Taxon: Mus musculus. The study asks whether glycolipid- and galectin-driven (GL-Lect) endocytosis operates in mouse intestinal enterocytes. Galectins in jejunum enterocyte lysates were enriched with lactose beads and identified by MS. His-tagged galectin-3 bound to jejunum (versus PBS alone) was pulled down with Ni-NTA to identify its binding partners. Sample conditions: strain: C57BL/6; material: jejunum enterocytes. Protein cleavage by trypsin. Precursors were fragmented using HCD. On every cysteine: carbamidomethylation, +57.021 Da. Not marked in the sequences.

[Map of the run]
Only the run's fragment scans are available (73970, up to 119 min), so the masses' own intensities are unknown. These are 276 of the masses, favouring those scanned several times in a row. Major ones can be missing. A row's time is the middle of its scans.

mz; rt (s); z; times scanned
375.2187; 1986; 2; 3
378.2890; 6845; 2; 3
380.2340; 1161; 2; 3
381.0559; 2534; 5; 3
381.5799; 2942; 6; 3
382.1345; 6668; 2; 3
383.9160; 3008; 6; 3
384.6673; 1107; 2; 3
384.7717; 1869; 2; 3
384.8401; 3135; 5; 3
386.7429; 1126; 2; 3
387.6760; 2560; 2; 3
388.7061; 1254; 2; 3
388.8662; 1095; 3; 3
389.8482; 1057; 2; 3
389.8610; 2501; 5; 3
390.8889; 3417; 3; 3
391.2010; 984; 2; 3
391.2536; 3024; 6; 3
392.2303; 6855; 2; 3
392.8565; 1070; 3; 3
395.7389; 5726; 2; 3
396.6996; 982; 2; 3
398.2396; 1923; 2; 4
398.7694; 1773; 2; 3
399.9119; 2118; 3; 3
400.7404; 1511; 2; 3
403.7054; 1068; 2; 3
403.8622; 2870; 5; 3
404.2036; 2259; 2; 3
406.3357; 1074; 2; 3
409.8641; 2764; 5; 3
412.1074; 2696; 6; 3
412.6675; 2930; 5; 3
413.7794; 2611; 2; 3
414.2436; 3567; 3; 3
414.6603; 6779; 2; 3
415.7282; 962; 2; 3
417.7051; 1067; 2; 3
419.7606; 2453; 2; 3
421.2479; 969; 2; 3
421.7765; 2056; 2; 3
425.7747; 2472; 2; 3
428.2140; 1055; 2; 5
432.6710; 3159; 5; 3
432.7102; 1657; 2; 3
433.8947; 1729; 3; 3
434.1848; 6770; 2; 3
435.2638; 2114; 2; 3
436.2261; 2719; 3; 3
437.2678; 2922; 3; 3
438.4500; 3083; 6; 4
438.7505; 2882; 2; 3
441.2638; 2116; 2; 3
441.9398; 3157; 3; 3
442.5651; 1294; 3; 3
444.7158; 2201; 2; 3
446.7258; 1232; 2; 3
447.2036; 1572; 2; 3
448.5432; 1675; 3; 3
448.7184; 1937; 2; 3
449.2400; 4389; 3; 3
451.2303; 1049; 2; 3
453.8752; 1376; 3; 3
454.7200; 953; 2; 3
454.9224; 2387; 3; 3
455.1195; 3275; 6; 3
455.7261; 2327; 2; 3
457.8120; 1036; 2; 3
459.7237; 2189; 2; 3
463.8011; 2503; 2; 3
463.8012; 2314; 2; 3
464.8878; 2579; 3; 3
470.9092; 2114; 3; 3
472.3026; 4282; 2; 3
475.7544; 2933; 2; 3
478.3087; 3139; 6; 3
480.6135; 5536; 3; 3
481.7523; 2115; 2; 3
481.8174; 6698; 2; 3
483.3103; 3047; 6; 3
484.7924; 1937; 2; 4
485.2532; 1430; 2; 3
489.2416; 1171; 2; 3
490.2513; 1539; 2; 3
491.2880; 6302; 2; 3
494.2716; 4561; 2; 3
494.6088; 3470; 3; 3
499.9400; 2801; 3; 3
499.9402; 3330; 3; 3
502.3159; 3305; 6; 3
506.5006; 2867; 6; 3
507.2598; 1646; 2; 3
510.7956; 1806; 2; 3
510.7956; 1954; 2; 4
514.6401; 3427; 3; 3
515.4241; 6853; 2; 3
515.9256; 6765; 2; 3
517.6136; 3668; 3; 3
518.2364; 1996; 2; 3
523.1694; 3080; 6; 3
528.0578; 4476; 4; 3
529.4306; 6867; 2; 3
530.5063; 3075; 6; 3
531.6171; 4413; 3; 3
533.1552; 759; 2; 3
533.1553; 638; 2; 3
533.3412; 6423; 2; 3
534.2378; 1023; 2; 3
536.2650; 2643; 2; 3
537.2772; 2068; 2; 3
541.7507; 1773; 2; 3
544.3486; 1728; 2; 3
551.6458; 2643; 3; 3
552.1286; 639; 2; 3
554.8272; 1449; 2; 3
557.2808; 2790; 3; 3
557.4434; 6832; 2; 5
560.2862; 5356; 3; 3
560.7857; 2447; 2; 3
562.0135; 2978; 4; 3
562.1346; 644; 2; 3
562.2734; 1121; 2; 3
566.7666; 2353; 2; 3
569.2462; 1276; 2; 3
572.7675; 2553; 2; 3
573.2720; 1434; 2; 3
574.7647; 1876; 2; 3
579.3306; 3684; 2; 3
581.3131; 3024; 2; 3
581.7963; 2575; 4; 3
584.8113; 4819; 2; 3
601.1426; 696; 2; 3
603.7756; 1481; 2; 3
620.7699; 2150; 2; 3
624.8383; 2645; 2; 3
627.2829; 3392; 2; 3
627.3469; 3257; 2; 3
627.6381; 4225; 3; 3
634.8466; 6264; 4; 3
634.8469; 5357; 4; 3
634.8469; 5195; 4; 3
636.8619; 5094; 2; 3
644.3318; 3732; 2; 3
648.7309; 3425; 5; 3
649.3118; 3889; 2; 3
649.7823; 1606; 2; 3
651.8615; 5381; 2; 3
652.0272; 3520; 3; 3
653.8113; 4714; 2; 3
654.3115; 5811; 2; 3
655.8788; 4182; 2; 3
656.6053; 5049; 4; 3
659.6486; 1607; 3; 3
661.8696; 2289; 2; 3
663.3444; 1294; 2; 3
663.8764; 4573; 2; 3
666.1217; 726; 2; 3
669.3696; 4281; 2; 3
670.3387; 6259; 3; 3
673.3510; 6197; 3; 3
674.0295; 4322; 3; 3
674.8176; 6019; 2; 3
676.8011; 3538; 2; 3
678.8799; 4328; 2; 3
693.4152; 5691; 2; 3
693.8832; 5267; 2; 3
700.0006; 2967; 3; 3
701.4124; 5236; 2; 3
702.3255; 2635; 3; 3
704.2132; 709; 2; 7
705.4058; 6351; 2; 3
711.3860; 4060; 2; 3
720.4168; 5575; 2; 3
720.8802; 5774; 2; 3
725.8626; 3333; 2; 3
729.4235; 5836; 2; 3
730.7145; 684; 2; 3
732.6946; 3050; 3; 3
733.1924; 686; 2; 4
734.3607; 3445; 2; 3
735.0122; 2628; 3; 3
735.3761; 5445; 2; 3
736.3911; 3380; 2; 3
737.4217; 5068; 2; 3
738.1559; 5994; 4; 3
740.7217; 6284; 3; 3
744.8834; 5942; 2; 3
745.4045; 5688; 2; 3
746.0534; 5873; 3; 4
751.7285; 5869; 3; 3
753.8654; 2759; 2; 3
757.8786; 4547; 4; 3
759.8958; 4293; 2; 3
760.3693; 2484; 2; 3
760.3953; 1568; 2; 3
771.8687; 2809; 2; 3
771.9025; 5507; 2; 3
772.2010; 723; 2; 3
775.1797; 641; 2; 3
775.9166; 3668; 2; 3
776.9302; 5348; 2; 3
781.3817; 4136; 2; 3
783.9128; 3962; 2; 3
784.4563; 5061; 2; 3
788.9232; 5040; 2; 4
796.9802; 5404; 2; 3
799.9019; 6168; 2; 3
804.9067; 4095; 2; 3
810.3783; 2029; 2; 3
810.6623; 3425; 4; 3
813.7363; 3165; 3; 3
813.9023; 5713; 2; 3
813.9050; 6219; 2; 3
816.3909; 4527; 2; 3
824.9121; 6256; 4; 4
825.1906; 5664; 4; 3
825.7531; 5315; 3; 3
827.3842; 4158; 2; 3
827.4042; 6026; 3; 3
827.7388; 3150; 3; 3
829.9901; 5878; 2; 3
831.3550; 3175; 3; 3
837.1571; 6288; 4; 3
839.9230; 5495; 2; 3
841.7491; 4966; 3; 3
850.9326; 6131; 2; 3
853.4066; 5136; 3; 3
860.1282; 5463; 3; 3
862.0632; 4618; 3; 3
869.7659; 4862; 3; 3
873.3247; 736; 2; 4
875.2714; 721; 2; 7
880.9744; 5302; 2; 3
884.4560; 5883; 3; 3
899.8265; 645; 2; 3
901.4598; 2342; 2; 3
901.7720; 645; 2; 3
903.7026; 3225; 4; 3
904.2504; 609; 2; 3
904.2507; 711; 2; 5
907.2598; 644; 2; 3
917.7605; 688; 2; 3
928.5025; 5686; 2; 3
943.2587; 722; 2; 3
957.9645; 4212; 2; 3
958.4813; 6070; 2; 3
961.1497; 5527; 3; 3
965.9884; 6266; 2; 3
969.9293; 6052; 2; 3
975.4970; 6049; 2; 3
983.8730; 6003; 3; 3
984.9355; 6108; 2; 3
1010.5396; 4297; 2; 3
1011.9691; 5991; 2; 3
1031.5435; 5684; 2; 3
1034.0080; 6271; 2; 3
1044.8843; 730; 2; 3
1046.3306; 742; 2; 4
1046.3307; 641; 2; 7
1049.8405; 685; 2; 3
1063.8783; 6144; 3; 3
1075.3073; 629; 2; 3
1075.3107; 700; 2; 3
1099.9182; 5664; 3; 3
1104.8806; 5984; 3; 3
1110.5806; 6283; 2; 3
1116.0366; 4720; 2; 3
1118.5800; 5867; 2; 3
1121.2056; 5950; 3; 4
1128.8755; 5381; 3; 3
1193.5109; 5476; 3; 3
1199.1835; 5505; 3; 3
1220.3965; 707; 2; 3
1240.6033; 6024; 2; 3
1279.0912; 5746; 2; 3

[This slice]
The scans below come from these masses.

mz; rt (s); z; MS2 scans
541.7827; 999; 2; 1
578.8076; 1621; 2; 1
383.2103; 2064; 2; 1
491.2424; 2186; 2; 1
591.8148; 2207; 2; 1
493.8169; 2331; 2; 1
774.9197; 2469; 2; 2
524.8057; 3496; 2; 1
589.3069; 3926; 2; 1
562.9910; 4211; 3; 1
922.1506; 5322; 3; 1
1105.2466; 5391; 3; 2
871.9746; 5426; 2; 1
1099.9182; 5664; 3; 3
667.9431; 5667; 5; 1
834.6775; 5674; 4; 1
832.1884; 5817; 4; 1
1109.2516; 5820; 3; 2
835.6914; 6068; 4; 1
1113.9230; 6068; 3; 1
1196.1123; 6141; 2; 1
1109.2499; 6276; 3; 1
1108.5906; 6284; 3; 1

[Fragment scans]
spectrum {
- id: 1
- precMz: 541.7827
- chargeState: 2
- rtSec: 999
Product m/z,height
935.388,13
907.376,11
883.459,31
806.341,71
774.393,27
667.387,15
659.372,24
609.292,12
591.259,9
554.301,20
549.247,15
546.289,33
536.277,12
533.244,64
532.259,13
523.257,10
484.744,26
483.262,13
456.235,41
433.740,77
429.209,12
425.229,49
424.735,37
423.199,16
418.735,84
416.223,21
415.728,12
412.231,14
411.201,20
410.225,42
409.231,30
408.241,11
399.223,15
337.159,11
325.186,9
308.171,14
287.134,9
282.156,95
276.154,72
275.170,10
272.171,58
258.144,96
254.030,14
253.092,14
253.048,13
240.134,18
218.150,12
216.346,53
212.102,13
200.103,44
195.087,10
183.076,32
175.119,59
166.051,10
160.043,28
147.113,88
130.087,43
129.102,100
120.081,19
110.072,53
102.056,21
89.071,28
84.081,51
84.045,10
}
Possible peptides:
#1 AQSELAAHQK | 99%
Matched peaks:
ion	m/z
immonium E-18	84.045
immonium K-17	84.081
immonium E	102.056
immonium H	110.072
y1-18	129.102
y1-17	130.087
y1	147.113
b2-17	183.076
b2	200.103
y2-17	258.144
y2	275.170
b3	287.134
int. AHQ	337.159
y3	412.231
y4	483.262
y5	554.301
y6	667.387
y8	883.459

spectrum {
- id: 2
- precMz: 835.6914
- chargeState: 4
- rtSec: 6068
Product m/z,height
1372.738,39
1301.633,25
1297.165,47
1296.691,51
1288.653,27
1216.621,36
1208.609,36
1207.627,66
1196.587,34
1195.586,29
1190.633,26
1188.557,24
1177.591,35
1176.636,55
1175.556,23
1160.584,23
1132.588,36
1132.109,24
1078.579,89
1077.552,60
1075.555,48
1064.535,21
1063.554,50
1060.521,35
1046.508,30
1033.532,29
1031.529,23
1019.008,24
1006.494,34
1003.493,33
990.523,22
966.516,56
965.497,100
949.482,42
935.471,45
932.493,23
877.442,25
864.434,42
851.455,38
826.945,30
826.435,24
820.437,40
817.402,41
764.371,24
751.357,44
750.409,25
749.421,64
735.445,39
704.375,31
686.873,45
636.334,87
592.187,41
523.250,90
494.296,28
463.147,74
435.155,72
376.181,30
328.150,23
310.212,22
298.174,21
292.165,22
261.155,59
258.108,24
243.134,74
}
Possible peptides:
#1 (+42.01)-SIVDYKPSLDLLEQQHQLIQEALIFDNK | 30%
Matched peaks:
ion	m/z
b2	243.134
y2	261.155
int. PSL	298.174
y3	376.181
y4	523.250
y5	636.334
y6	749.421
b22^3	864.434
b15-18^2	877.442
y8	949.482
b17^2	1019.008
y9-17	1060.521
b18^2	1075.555
y9	1077.552
b19^2	1132.109
a10	1132.588
b10	1160.584
y10	1190.633
y22^2	1296.691

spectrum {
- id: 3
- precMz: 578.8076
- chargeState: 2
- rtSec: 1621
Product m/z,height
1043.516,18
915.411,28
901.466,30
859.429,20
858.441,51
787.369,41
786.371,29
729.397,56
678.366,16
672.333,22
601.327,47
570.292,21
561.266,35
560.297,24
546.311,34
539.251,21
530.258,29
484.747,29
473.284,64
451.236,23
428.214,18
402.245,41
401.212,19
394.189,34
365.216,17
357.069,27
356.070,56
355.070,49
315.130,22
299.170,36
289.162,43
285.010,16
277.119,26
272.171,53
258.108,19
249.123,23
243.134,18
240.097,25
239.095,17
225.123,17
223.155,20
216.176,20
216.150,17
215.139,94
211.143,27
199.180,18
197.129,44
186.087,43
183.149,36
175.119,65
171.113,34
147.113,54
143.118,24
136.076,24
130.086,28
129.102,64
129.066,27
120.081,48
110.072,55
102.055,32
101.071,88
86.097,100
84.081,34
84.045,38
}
Possible peptides:
#1 LGQEQQALNR | 99%
Matched peaks:
ion	m/z
immonium E-18	84.045
immonium L/I	86.097
immonium Q	101.071
immonium E	102.055
a2	143.118
b2	171.113
y1	175.119
y2	289.162
b3	299.170
int. GQE	315.130
y3	402.245
b4	428.214
y4	473.284
y8-18^2	484.747
b5-17	539.251
precursor-17^2	570.292
y6	729.397
y7	858.441
y9	1043.516
Apparently also in the isolation window: EIENAAEEPR [z=2] - b2 243.134, y2 272.171, y3 401.212, y4 530.258, y6 672.333, y7 786.371, y8 915.411

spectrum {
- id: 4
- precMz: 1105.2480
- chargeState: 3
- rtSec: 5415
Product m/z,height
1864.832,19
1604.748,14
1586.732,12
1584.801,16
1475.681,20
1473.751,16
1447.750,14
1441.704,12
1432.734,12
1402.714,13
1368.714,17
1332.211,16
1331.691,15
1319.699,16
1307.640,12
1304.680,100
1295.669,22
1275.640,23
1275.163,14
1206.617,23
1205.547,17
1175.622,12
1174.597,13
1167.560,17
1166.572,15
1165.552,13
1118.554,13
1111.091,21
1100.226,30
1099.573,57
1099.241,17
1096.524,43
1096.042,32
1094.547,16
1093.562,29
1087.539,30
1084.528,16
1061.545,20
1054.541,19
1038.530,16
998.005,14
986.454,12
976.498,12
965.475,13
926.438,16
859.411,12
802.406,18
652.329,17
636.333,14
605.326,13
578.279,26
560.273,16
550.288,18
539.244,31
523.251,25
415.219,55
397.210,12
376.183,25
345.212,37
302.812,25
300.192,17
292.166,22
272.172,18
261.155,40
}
Possible peptides: no confident match

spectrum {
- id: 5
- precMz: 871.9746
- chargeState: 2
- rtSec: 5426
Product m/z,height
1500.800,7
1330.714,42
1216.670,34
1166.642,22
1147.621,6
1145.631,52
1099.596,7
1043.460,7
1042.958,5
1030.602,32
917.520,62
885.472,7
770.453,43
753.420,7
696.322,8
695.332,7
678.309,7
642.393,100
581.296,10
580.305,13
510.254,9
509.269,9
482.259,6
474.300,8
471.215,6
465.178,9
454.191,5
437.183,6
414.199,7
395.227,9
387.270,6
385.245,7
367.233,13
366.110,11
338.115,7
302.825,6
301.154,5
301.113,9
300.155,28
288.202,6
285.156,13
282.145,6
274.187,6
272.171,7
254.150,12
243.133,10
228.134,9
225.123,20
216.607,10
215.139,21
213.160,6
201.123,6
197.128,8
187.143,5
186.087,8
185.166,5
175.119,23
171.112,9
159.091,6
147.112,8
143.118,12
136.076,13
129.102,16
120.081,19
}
Possible peptides:
#1 ELGLNADLFQPASLVR | 99%
Matched peaks:
ion	m/z
immonium F	120.081
int. LG-28	143.118
int. LG	171.112
y1	175.119
int. LV-28	185.166
int. NA	186.087
int. SL	201.123
int. LV	213.160
a2	215.139
b2-18	225.123
int. LN	228.134
b2	243.133
y2	274.187
b3-18	282.145
int. GLN	285.156
b3	300.155
int. NAD	301.113
y3	387.270
b4-18	395.227
int. LNAD	414.199
y4	474.300
b5-18	509.269
b5-17	510.254
b6-18	580.305
b6-17	581.296
y6	642.393
b7-18	695.332
b7-17	696.322
y7-17	753.420
y7	770.453
y8	917.520
y9	1030.602
y10	1145.631
y11	1216.670
y12	1330.714

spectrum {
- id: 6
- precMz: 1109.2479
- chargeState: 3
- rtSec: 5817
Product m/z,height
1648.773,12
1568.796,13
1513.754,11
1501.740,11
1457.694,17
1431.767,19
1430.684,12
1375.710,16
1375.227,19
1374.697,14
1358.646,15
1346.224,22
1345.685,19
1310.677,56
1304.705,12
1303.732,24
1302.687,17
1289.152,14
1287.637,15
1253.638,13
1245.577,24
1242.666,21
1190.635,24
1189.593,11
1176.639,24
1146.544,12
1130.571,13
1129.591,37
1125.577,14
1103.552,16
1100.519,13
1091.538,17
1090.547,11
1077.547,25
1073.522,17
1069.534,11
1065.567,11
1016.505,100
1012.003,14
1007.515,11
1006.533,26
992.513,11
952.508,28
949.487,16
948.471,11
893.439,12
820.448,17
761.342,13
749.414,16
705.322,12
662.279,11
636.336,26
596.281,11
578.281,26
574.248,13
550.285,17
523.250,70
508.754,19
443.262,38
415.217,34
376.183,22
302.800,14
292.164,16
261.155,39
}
Possible peptides:
#1 SIVDYKPS(+27.99)LDLLEQQHQLIQEALIFDNK | 85%
Matched peaks:
ion	m/z
y2	261.155
y3	376.183
b4	415.217
y4	523.250
a5	550.285
b5	578.281
y5	636.336
y6	749.414
y7	820.448
y8	949.487
b17^2	1012.003
y9	1077.547
precursor-17^3	1103.552
b10	1146.544
y10	1190.635
b21^2	1253.638
b22^2	1289.152
y11	1303.732
y22^2	1310.677
b23^2	1345.685
y23^2	1374.697
y12	1431.767
b13	1501.740
y25^2	1513.754

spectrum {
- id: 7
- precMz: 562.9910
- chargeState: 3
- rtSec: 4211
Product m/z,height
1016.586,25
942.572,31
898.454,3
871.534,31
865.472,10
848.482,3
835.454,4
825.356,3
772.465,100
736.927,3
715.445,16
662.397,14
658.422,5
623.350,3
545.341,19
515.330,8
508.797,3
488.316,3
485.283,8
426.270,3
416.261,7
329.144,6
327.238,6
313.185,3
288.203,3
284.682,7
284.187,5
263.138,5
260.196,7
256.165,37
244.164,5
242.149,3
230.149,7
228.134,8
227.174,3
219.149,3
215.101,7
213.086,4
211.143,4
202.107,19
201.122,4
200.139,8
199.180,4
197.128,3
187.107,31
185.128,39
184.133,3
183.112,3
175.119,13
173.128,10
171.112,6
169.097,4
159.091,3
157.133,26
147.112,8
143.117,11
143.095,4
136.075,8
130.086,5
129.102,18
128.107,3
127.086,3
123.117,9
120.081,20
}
Possible peptides:
#1 DVNITKPASVFVQLR | 99%
Matched peaks:
ion	m/z
immonium F	120.081
y1	175.119
a2	187.107
b2	215.101
y2	288.203
b3	329.144
y3	416.261
y9^2	508.797
y4	515.330
y5	662.397
y13^2	736.927
y9	1016.586
Apparently also in the isolation window: ALAVGGLGSIIR [z=2] - b2 185.128, b3 256.165, y4 488.316, y5 545.341, y6 658.422, y7 715.445, y8 772.465, y9 871.534, y10 942.572

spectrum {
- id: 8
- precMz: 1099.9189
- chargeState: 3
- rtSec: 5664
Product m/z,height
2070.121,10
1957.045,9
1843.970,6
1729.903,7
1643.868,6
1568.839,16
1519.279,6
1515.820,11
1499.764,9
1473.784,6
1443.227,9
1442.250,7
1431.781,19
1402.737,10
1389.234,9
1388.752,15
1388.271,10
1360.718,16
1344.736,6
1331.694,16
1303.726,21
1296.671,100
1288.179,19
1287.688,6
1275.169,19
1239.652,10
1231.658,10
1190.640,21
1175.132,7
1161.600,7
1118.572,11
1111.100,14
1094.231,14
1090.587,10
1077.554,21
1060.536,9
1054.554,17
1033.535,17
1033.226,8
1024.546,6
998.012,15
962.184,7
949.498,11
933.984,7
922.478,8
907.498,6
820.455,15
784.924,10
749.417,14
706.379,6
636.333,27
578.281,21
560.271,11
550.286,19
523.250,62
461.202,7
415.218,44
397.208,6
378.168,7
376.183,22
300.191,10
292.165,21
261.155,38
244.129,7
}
Against scan 6, this peptide measures about 27.99 Da lighter. The peaks in common include that scan's y5, y6, y7, y8, y9, y10, y11 and y12. Moved by the same mass, divided by the ion's charge: scan 6's b10 to 1118.572, b13 to 1473.784, b17^2 to 998.012, b21^2 to 1239.652, b22^2 to 1275.169.
Possible peptides:
#1 SIVDYKPSLDLLEQQHQLIQEALIFDNK | 99%
Matched peaks:
ion	m/z
y2-17	244.129
y2	261.155
int. YK	292.165
b3	300.191
y3	376.183
int. VDY	378.168
b4-18	397.208
b4	415.218
y4	523.250
a5	550.286
b5-18	560.271
b5	578.281
y5	636.333
b6	706.379
y6	749.417
y13^2	784.924
y7	820.455
b16^2	933.984
y8	949.498
b17^2	998.012
b18^2	1054.554
y9-17	1060.536
y9	1077.554
y18^2	1090.587
precursor-17^3	1094.231
b19^2	1111.100
b10	1118.572
b20^2	1175.132
y10	1190.640
b11	1231.658
b21^2	1239.652
b22^2	1275.169
y22-18^2	1287.688
y22-17^2	1288.179
y22^2	1296.671
y11	1303.726
b23^2	1331.694
b12	1344.736
y23^2	1360.718
y12	1431.781
y24^2	1442.250
b13	1473.784
y25^2	1499.764
b26^2	1519.279
y13	1568.839
b15	1729.903

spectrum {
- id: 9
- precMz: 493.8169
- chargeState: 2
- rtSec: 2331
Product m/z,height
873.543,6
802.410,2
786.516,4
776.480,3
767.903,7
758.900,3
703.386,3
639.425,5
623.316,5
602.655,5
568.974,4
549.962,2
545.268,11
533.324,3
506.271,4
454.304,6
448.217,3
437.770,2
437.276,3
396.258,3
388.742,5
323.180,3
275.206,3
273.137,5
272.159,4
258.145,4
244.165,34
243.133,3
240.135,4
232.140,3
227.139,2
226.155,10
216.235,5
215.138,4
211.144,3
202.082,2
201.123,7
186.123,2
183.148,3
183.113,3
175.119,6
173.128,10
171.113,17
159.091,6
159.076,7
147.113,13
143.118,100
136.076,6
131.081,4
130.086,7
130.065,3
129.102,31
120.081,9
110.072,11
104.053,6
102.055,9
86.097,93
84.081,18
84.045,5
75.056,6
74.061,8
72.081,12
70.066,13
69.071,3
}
Possible peptides:
#1 ISGVELLKK | 99%
Matched peaks:
ion	m/z
immonium V	72.081
immonium E-18	84.045
immonium K-17	84.081
immonium L/I	86.097
immonium E	102.055
y1-18	129.102
y1-17	130.086
y1	147.113
a2	173.128
b2-18	183.113
b2	201.123
b3-18	240.135
b3	258.145
y2	275.206
y8^2	437.276
y7	786.516
y8	873.543

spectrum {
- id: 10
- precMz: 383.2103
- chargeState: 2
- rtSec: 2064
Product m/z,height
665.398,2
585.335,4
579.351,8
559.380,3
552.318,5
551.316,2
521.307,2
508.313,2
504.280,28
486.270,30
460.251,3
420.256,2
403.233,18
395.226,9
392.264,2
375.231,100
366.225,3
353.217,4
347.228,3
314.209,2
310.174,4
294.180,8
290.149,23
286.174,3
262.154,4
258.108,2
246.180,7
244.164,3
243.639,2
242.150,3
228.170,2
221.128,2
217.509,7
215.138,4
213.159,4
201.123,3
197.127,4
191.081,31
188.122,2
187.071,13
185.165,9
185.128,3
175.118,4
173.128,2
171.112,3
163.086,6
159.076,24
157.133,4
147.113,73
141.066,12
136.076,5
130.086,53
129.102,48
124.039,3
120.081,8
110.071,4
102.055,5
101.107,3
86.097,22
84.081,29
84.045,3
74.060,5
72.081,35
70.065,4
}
Possible peptides:
#1 GEAITFK | 98%
Matched peaks:
ion	m/z
immonium T	74.060
immonium E-18	84.045
immonium K-17	84.081
immonium L/I	86.097
immonium K	101.107
immonium E	102.055
immonium F	120.081
y1-18	129.102
y1-17	130.086
y1	147.113
a2	159.076
b2	187.071
b3	258.108
int. AIT	286.174
y2	294.180
y3	395.226
y4	508.313
y5	579.351

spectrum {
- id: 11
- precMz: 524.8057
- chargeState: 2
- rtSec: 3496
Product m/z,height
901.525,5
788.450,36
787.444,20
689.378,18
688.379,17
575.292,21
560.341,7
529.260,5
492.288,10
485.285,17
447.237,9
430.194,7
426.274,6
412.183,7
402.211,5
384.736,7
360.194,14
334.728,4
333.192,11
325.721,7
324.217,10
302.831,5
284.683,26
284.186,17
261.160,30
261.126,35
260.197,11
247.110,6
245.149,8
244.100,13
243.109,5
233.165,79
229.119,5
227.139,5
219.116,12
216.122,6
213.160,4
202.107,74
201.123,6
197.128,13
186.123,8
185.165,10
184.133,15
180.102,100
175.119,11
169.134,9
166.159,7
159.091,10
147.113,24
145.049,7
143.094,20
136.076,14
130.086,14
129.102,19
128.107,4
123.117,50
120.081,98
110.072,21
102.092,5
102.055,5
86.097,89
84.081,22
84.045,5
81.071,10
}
Possible peptides:
#1 FLVENSVLK | 99%
Matched peaks:
ion	m/z
immonium E-18	84.045
immonium K-17	84.081
immonium L/I	86.097
immonium E	102.055
immonium F	120.081
y1-18	129.102
y1-17	130.086
y1	147.113
a2	233.165
y2	260.197
b2	261.160
int. VENS	430.194
y5	560.341
y6	689.378
y7	788.450
y8	901.525

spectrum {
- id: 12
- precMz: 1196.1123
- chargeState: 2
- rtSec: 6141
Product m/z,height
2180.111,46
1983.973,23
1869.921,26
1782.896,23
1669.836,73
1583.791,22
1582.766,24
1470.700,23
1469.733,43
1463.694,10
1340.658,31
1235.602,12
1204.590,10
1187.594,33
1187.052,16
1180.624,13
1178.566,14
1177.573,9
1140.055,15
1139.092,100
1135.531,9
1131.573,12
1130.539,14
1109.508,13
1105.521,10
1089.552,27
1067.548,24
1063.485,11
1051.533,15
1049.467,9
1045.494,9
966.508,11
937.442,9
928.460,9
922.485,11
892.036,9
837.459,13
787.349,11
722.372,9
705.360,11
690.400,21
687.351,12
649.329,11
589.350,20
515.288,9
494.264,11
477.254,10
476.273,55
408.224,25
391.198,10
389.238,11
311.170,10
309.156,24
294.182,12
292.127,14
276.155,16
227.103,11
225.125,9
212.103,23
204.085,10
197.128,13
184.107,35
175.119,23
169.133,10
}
Possible peptides:
#1 NPPVNSLSLECLTEFTISLEK | 99%
Matched peaks:
ion	m/z
int. PV-28	169.133
a2	184.107
int. PV	197.128
b2	212.103
y2	276.155
b3-17	292.127
int. PPV	294.182
b3	309.156
int. PVN	311.170
y3	389.238
b4-17	391.198
b4	408.224
y4	476.273
y5	589.350
y6	690.400
b7-17	705.360
b7	722.372
y7	837.459
b9	922.485
y8	966.508
b10	1051.533
y9	1067.548
y20^2	1139.092
y10	1180.624
precursor-17^2	1187.594
y11	1340.658
y12	1469.733
y13	1582.766
y14	1669.836
y15	1782.896
y16	1869.921
y17	1983.973
y19	2180.111

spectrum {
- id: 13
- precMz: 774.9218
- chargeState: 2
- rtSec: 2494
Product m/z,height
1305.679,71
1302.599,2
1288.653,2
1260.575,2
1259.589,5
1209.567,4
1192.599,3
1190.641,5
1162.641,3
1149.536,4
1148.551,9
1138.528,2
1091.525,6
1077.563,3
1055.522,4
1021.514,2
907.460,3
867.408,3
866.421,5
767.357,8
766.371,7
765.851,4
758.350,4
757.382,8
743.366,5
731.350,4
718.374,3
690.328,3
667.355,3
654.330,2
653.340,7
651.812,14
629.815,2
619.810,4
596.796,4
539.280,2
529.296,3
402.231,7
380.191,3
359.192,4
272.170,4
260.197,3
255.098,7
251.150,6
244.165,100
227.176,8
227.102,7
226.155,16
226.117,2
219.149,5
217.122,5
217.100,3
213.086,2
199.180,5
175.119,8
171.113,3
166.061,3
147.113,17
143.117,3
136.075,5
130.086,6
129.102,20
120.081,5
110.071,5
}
Possible peptides:
#1 IHEEREILGLDPK | 98%
Matched peaks:
ion	m/z
immonium H	110.071
y1-18	129.102
y1-17	130.086
int. LG-28	143.117
y1	147.113
int. LG	171.113
int. IL-28	199.180
int. DP	213.086
y2-18	226.155
int. IL	227.176
y2	244.165
b2	251.150
y3	359.192
b3	380.191
y5	529.296
b9^2	539.280
b11^2	653.340
y12^2	718.374
b7	907.460
b9	1077.563
b10	1190.641
b11-17	1288.653
b11	1305.679

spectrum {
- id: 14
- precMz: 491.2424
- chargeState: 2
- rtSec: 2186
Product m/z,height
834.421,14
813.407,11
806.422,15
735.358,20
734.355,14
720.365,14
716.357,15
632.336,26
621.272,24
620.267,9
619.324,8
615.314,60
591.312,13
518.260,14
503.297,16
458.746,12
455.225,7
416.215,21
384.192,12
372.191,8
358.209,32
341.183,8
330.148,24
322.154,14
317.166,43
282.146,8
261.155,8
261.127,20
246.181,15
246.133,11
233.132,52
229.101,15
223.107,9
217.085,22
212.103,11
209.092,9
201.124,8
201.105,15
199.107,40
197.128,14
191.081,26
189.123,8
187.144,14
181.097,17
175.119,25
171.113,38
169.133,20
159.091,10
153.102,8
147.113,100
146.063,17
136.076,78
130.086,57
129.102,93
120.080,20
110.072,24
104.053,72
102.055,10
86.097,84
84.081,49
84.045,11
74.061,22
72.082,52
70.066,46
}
Possible peptides: not identified

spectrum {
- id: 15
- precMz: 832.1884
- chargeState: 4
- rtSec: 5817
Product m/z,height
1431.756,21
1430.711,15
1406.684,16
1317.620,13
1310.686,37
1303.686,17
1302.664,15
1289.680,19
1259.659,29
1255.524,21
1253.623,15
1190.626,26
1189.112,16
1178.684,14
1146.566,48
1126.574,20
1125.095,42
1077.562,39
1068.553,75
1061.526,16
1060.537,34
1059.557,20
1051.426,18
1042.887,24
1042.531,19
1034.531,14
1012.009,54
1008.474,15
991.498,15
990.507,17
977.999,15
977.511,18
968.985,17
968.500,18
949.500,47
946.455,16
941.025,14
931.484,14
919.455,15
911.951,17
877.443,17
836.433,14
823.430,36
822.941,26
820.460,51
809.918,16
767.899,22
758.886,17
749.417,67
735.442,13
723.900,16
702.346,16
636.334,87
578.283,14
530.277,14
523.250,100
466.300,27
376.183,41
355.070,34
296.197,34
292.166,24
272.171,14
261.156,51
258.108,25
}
Same neutral mass as scan 6, at another charge and at about the same time. Recurring here: that scan's y4, y5, y6, y7, y8, y9, y10 and y22^2.
Possible peptides:
#1 SIVDYKPS(+27.99)LDLLEQQHQLIQEALIFDNK | 80%
Matched peaks:
ion	m/z
int. EQ	258.108
y2	261.156
int. YK	292.166
y3	376.183
y4	523.250
y9-18^2	530.277
b5	578.283
y5	636.334
y6	749.417
y7	820.460
y8-18	931.484
y8	949.500
y16-18^2	968.500
y16-17^2	968.985
y16^2	977.511
b17^2	1012.009
y26^3	1042.531
y9-18	1059.557
b27^3	1060.537
b18^2	1068.553
y9	1077.562
b19^2	1125.095
b10	1146.566
b20^2	1189.112
y10	1190.626
b11	1259.659
y22^2	1310.686

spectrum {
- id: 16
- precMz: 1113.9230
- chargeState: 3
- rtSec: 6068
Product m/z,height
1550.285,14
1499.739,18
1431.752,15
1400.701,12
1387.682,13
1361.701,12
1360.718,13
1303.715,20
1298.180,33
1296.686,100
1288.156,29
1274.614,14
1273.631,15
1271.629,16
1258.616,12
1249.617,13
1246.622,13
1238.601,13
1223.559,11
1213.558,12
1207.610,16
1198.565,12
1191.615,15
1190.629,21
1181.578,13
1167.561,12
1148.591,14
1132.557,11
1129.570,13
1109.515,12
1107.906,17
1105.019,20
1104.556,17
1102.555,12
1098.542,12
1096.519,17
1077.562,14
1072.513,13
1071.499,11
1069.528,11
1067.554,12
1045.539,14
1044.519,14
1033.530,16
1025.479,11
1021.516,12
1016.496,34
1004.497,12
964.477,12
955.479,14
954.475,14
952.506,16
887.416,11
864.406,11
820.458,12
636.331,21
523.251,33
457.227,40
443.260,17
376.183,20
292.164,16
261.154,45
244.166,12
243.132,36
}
Possible peptides:
#1 (+42.01)-SIVDYKPSLDLLEQQHQLIQEALIFDNK | 40%
Matched peaks:
ion	m/z
b2	243.132
y2	261.154
y3	376.183
b4	457.227
y4	523.251
y5	636.331
y7	820.458
b9	1045.539
y9	1077.562
precursor-18^3	1107.906
y10	1190.629
y22-17^2	1288.156
y22^2	1296.686
y11	1303.715
y23^2	1360.718
y12	1431.752

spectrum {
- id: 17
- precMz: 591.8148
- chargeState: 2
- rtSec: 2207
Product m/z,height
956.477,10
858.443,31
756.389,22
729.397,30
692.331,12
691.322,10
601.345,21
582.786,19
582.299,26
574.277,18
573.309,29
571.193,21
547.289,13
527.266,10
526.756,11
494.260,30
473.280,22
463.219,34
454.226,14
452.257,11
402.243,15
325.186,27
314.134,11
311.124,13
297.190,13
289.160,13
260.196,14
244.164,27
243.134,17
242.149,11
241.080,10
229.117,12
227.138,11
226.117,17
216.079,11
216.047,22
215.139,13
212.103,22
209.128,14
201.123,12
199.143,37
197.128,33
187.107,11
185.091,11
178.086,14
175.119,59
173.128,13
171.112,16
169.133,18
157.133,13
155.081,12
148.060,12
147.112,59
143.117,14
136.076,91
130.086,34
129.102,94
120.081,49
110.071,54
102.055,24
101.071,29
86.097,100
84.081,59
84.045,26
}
Compared with scan 3, the neutral mass is about 26.01 Da heavier. Recurring here: scan 3's y1, y2, y3, y4, y6 and y7. Moved by the same mass: scan 3's b2 to 197.128, b3 to 325.186, b4 to 454.226.
Possible peptides:
#1 (+26.02)-LGQEQQALNR | 85%
Matched peaks:
ion	m/z
immonium E-18	84.045
immonium L/I	86.097
immonium Q	101.071
immonium E	102.055
a2	169.133
y1	175.119
b2	197.128
y2	289.160
a3	297.190
b3	325.186
y3	402.243
b4	454.226
y4	473.280
b5	582.299
y5	601.345
b6-18	692.331
y6	729.397
y7	858.443

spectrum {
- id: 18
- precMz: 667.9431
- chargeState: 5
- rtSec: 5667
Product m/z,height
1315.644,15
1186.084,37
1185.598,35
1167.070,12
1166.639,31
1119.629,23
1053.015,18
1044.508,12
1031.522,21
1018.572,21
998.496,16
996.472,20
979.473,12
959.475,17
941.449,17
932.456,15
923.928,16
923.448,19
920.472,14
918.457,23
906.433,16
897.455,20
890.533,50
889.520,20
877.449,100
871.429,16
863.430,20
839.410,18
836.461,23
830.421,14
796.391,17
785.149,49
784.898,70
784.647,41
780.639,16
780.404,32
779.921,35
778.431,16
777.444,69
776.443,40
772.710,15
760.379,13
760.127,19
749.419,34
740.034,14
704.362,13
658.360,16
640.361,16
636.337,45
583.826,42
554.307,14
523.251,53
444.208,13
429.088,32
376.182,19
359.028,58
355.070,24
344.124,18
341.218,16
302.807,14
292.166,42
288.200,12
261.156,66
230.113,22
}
Possible peptides:
#1 SIVDYKPSLDLLEQQHQLIQEALIFDNK plus a calcium ion in place of two protons (+37.947 Da), site not determined | 40%
Matched peaks:
ion	m/z
y2	261.156
y3	376.182
y4	523.251
y5	636.337
y18^3	740.034
y6	749.419
b21^3	839.410
y22^3	877.449
y15-17^2	923.448
y16^2	996.472
y17-17^2	1044.508
y17^2	1053.015
y19^2	1167.070
y22^2	1315.644

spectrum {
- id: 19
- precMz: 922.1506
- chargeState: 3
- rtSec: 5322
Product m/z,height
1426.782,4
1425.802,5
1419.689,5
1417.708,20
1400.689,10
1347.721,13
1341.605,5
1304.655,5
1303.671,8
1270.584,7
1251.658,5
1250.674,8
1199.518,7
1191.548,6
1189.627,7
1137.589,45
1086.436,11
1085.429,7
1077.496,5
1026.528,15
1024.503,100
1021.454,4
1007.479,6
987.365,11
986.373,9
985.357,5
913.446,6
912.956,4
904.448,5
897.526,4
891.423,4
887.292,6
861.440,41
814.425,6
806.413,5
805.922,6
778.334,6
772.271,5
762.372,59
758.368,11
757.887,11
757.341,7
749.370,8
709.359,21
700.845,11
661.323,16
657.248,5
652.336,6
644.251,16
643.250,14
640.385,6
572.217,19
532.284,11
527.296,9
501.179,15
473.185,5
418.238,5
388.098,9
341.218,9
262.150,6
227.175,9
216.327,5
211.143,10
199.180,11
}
Possible peptides:
#1 ILNWLKEEYNNPLIYVTENGVSR | 99%
Matched peaks:
ion	m/z
a2	199.180
int. PL	211.143
b2	227.175
y2	262.150
b3	341.218
y4	418.238
b4	527.296
y5	532.284
b5	640.385
b10^2	652.336
y6	661.323
b11-17^2	700.845
b11^2	709.359
b12-17^2	749.370
b12^2	757.887
y7	762.372
b13-17^2	805.922
b13^2	814.425
y8	861.440
b7	897.526
y9-17	1007.479
y9	1024.503
y10	1137.589
b9	1189.627
y11	1250.674
b10	1303.671
y12	1347.721
b11-17	1400.689
b11	1417.708

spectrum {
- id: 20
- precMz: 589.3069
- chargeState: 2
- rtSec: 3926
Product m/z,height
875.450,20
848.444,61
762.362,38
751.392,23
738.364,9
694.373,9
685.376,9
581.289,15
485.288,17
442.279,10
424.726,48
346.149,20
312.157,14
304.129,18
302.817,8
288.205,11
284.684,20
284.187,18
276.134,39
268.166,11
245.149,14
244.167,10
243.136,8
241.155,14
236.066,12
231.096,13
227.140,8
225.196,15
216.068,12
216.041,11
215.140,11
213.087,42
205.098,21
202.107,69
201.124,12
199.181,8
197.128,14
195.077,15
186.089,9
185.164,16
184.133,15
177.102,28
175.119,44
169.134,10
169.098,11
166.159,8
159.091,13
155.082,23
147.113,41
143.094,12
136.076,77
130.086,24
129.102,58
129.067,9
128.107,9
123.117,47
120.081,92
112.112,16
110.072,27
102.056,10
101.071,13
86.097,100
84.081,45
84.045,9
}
Possible peptides:
#1 ETVPGIFCVR | 99%
Matched peaks:
ion	m/z
immonium E-18	84.045
immonium L/I	86.097
a1	102.056
immonium F	120.081
y1	175.119
b2-18	213.087
b2	231.096
int. PGI	268.166
b3-18	312.157
y7^2	424.726
y4	581.289
y5	694.373
y6	751.392
y7	848.444

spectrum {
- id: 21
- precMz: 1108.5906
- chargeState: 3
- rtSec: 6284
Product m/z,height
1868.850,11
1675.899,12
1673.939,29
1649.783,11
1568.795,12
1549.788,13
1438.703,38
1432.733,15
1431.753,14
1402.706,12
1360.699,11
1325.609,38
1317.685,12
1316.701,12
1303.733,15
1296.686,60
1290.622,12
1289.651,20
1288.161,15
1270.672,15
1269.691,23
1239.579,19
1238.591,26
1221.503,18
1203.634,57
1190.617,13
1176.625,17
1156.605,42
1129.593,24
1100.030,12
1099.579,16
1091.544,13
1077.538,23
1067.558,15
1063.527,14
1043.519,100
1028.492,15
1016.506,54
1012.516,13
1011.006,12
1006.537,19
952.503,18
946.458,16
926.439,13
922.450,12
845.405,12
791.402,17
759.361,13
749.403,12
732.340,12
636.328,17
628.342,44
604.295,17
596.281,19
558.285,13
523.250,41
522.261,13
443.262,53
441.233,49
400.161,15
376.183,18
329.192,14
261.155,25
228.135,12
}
Possible peptides:
#1 (+26.02)-SIVDYKPSLDLLEQQHQLIQEALIFDNK | 35%
Matched peaks:
ion	m/z
y2	261.155
y3	376.183
b4	441.233
y4	523.250
b5	604.295
y5	636.328
b17^2	1011.006
b9-17	1012.516
b18^2	1067.558
y9	1077.538
b22^2	1288.161
y22^2	1296.686
y11	1303.733

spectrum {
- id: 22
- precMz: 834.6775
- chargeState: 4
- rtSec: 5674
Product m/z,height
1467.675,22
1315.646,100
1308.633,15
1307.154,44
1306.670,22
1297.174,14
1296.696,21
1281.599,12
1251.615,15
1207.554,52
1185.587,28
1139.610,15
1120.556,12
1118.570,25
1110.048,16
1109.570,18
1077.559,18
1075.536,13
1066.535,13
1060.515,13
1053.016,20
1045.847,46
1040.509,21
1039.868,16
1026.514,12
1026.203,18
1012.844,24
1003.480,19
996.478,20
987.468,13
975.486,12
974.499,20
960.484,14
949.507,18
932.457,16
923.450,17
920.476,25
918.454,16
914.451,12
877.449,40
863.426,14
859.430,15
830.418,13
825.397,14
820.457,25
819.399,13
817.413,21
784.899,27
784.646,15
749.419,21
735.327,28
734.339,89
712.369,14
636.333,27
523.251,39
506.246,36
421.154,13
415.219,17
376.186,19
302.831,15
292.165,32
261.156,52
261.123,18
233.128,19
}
Against scan 8, this peptide measures about 37.95 Da heavier. The peaks in common include that scan's y2, y3, y4, y5, y6, y7, y8 and y9. Moved by the same mass, divided by the ion's charge: that scan's y18^2 to 1109.570, y22^2 to 1315.646.
Possible peptides:
#1 SIVDYKPSLDLLEQQHQLIQEALIFDNK with a calcium ion in place of two protons (+37.947 Da); the site is not settled | 90%
Matched peaks:
ion	m/z
y2	261.156
int. YK	292.165
y3	376.186
b4	415.219
y4	523.251
y5	636.333
y6	749.419
y26^4	784.646
y26^4 isotope	784.899
y7	820.457
precursor-17^4	830.418
y22^3	877.449
y8-17	932.457
y8	949.507
y24^3	974.499
y16-18^2	987.468
y16^2	996.478
y25^3	1012.844
y26^3	1045.847
y17^2	1053.016
y9-17	1060.515
y9	1077.559
y18^2	1109.570
b10	1118.570
b20-17^2	1185.587
y22-18^2	1306.670
y22-17^2	1307.154
y22^2	1315.646

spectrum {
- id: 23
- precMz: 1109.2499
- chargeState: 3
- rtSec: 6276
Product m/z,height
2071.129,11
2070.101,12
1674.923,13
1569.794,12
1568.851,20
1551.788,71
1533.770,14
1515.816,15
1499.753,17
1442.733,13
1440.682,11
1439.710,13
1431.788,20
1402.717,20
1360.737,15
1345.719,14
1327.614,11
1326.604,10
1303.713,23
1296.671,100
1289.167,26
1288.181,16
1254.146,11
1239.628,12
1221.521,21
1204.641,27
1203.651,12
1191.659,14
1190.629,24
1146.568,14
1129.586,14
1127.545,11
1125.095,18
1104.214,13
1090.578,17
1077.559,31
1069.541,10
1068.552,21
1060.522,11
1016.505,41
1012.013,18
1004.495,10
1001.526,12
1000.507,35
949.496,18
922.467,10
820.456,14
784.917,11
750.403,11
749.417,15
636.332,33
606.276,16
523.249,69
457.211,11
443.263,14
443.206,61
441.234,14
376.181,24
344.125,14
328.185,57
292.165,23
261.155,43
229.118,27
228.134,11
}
The same precursor as scan 6, but 8 min later. A modification may sit on another residue here, which would move the fragments between the two sites. Shared peaks include scan 6's y5, y6, y7, y8, y9, y10, y11 and y12.
Possible peptides:
#1 S(+27.99)IVDYKPSLDLLEQQHQLIQEALIFDNK | 50%
#2 (+27.99)-SIVDYKPSLDLLEQQHQLIQEALIFDNK | 35%
The doubt is over which residue is modified.
Matched peaks (top candidate):
ion	m/z
b2	229.118
y2	261.155
int. YK	292.165
b3	328.185
y3	376.181
b4	443.206
y4	523.249
b5	606.276
y5	636.332
y6	749.417
y13^2	784.917
y7	820.456
y8	949.496
b17^2	1012.013
y9-17	1060.522
b18^2	1068.552
y9	1077.559
y18^2	1090.578
b19^2	1125.095
b10	1146.568
y10	1190.629
y20^2	1204.641
y21-17^2	1239.628
y22-17^2	1288.181
b22^2	1289.167
y22^2	1296.671
y11	1303.713
b23^2	1345.719
y23^2	1360.737
y12	1431.788
y25^2	1499.753
y13-17	1551.788
y13	1568.851

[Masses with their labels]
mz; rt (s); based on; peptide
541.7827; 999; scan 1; AQSELAAHQK
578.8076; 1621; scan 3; LGQEQQALNR
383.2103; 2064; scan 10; GEAITFK
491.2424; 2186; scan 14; unknown
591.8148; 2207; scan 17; (+26.02)-LGQEQQALNR
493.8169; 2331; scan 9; ISGVELLKK
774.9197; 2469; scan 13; IHEEREILGLDPK
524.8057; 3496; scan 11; FLVENSVLK
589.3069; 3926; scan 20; ETVPGIFCVR
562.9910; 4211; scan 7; DVNITKPASVFVQLR
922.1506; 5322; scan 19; ILNWLKEEYNNPLIYVTENGVSR
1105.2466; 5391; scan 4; unknown
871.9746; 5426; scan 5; ELGLNADLFQPASLVR
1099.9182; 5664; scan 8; SIVDYKPSLDLLEQQHQLIQEALIFDNK
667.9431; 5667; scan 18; SIVDYKPSLDLLEQQHQLIQEALIFDNK plus a calcium ion in place of two protons (+37.947 Da), site not determined (only a guess)
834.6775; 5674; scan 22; SIVDYKPSLDLLEQQHQLIQEALIFDNK with a calcium ion in place of two protons (+37.947 Da) (unlocalised)
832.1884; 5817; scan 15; SIVDYKPS(+27.99)LDLLEQQHQLIQEALIFDNK (uncertain)
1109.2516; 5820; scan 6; SIVDYKPS(+27.99)LDLLEQQHQLIQEALIFDNK
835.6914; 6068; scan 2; (+42.01)-SIVDYKPSLDLLEQQHQLIQEALIFDNK (only a guess)
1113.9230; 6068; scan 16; (+42.01)-SIVDYKPSLDLLEQQHQLIQEALIFDNK (only a guess)
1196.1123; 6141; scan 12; NPPVNSLSLECLTEFTISLEK
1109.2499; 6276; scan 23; S(+27.99)IVDYKPSLDLLEQQHQLIQEALIFDNK (site uncertain)
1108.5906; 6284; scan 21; (+26.02)-SIVDYKPSLDLLEQQHQLIQEALIFDNK (only a guess)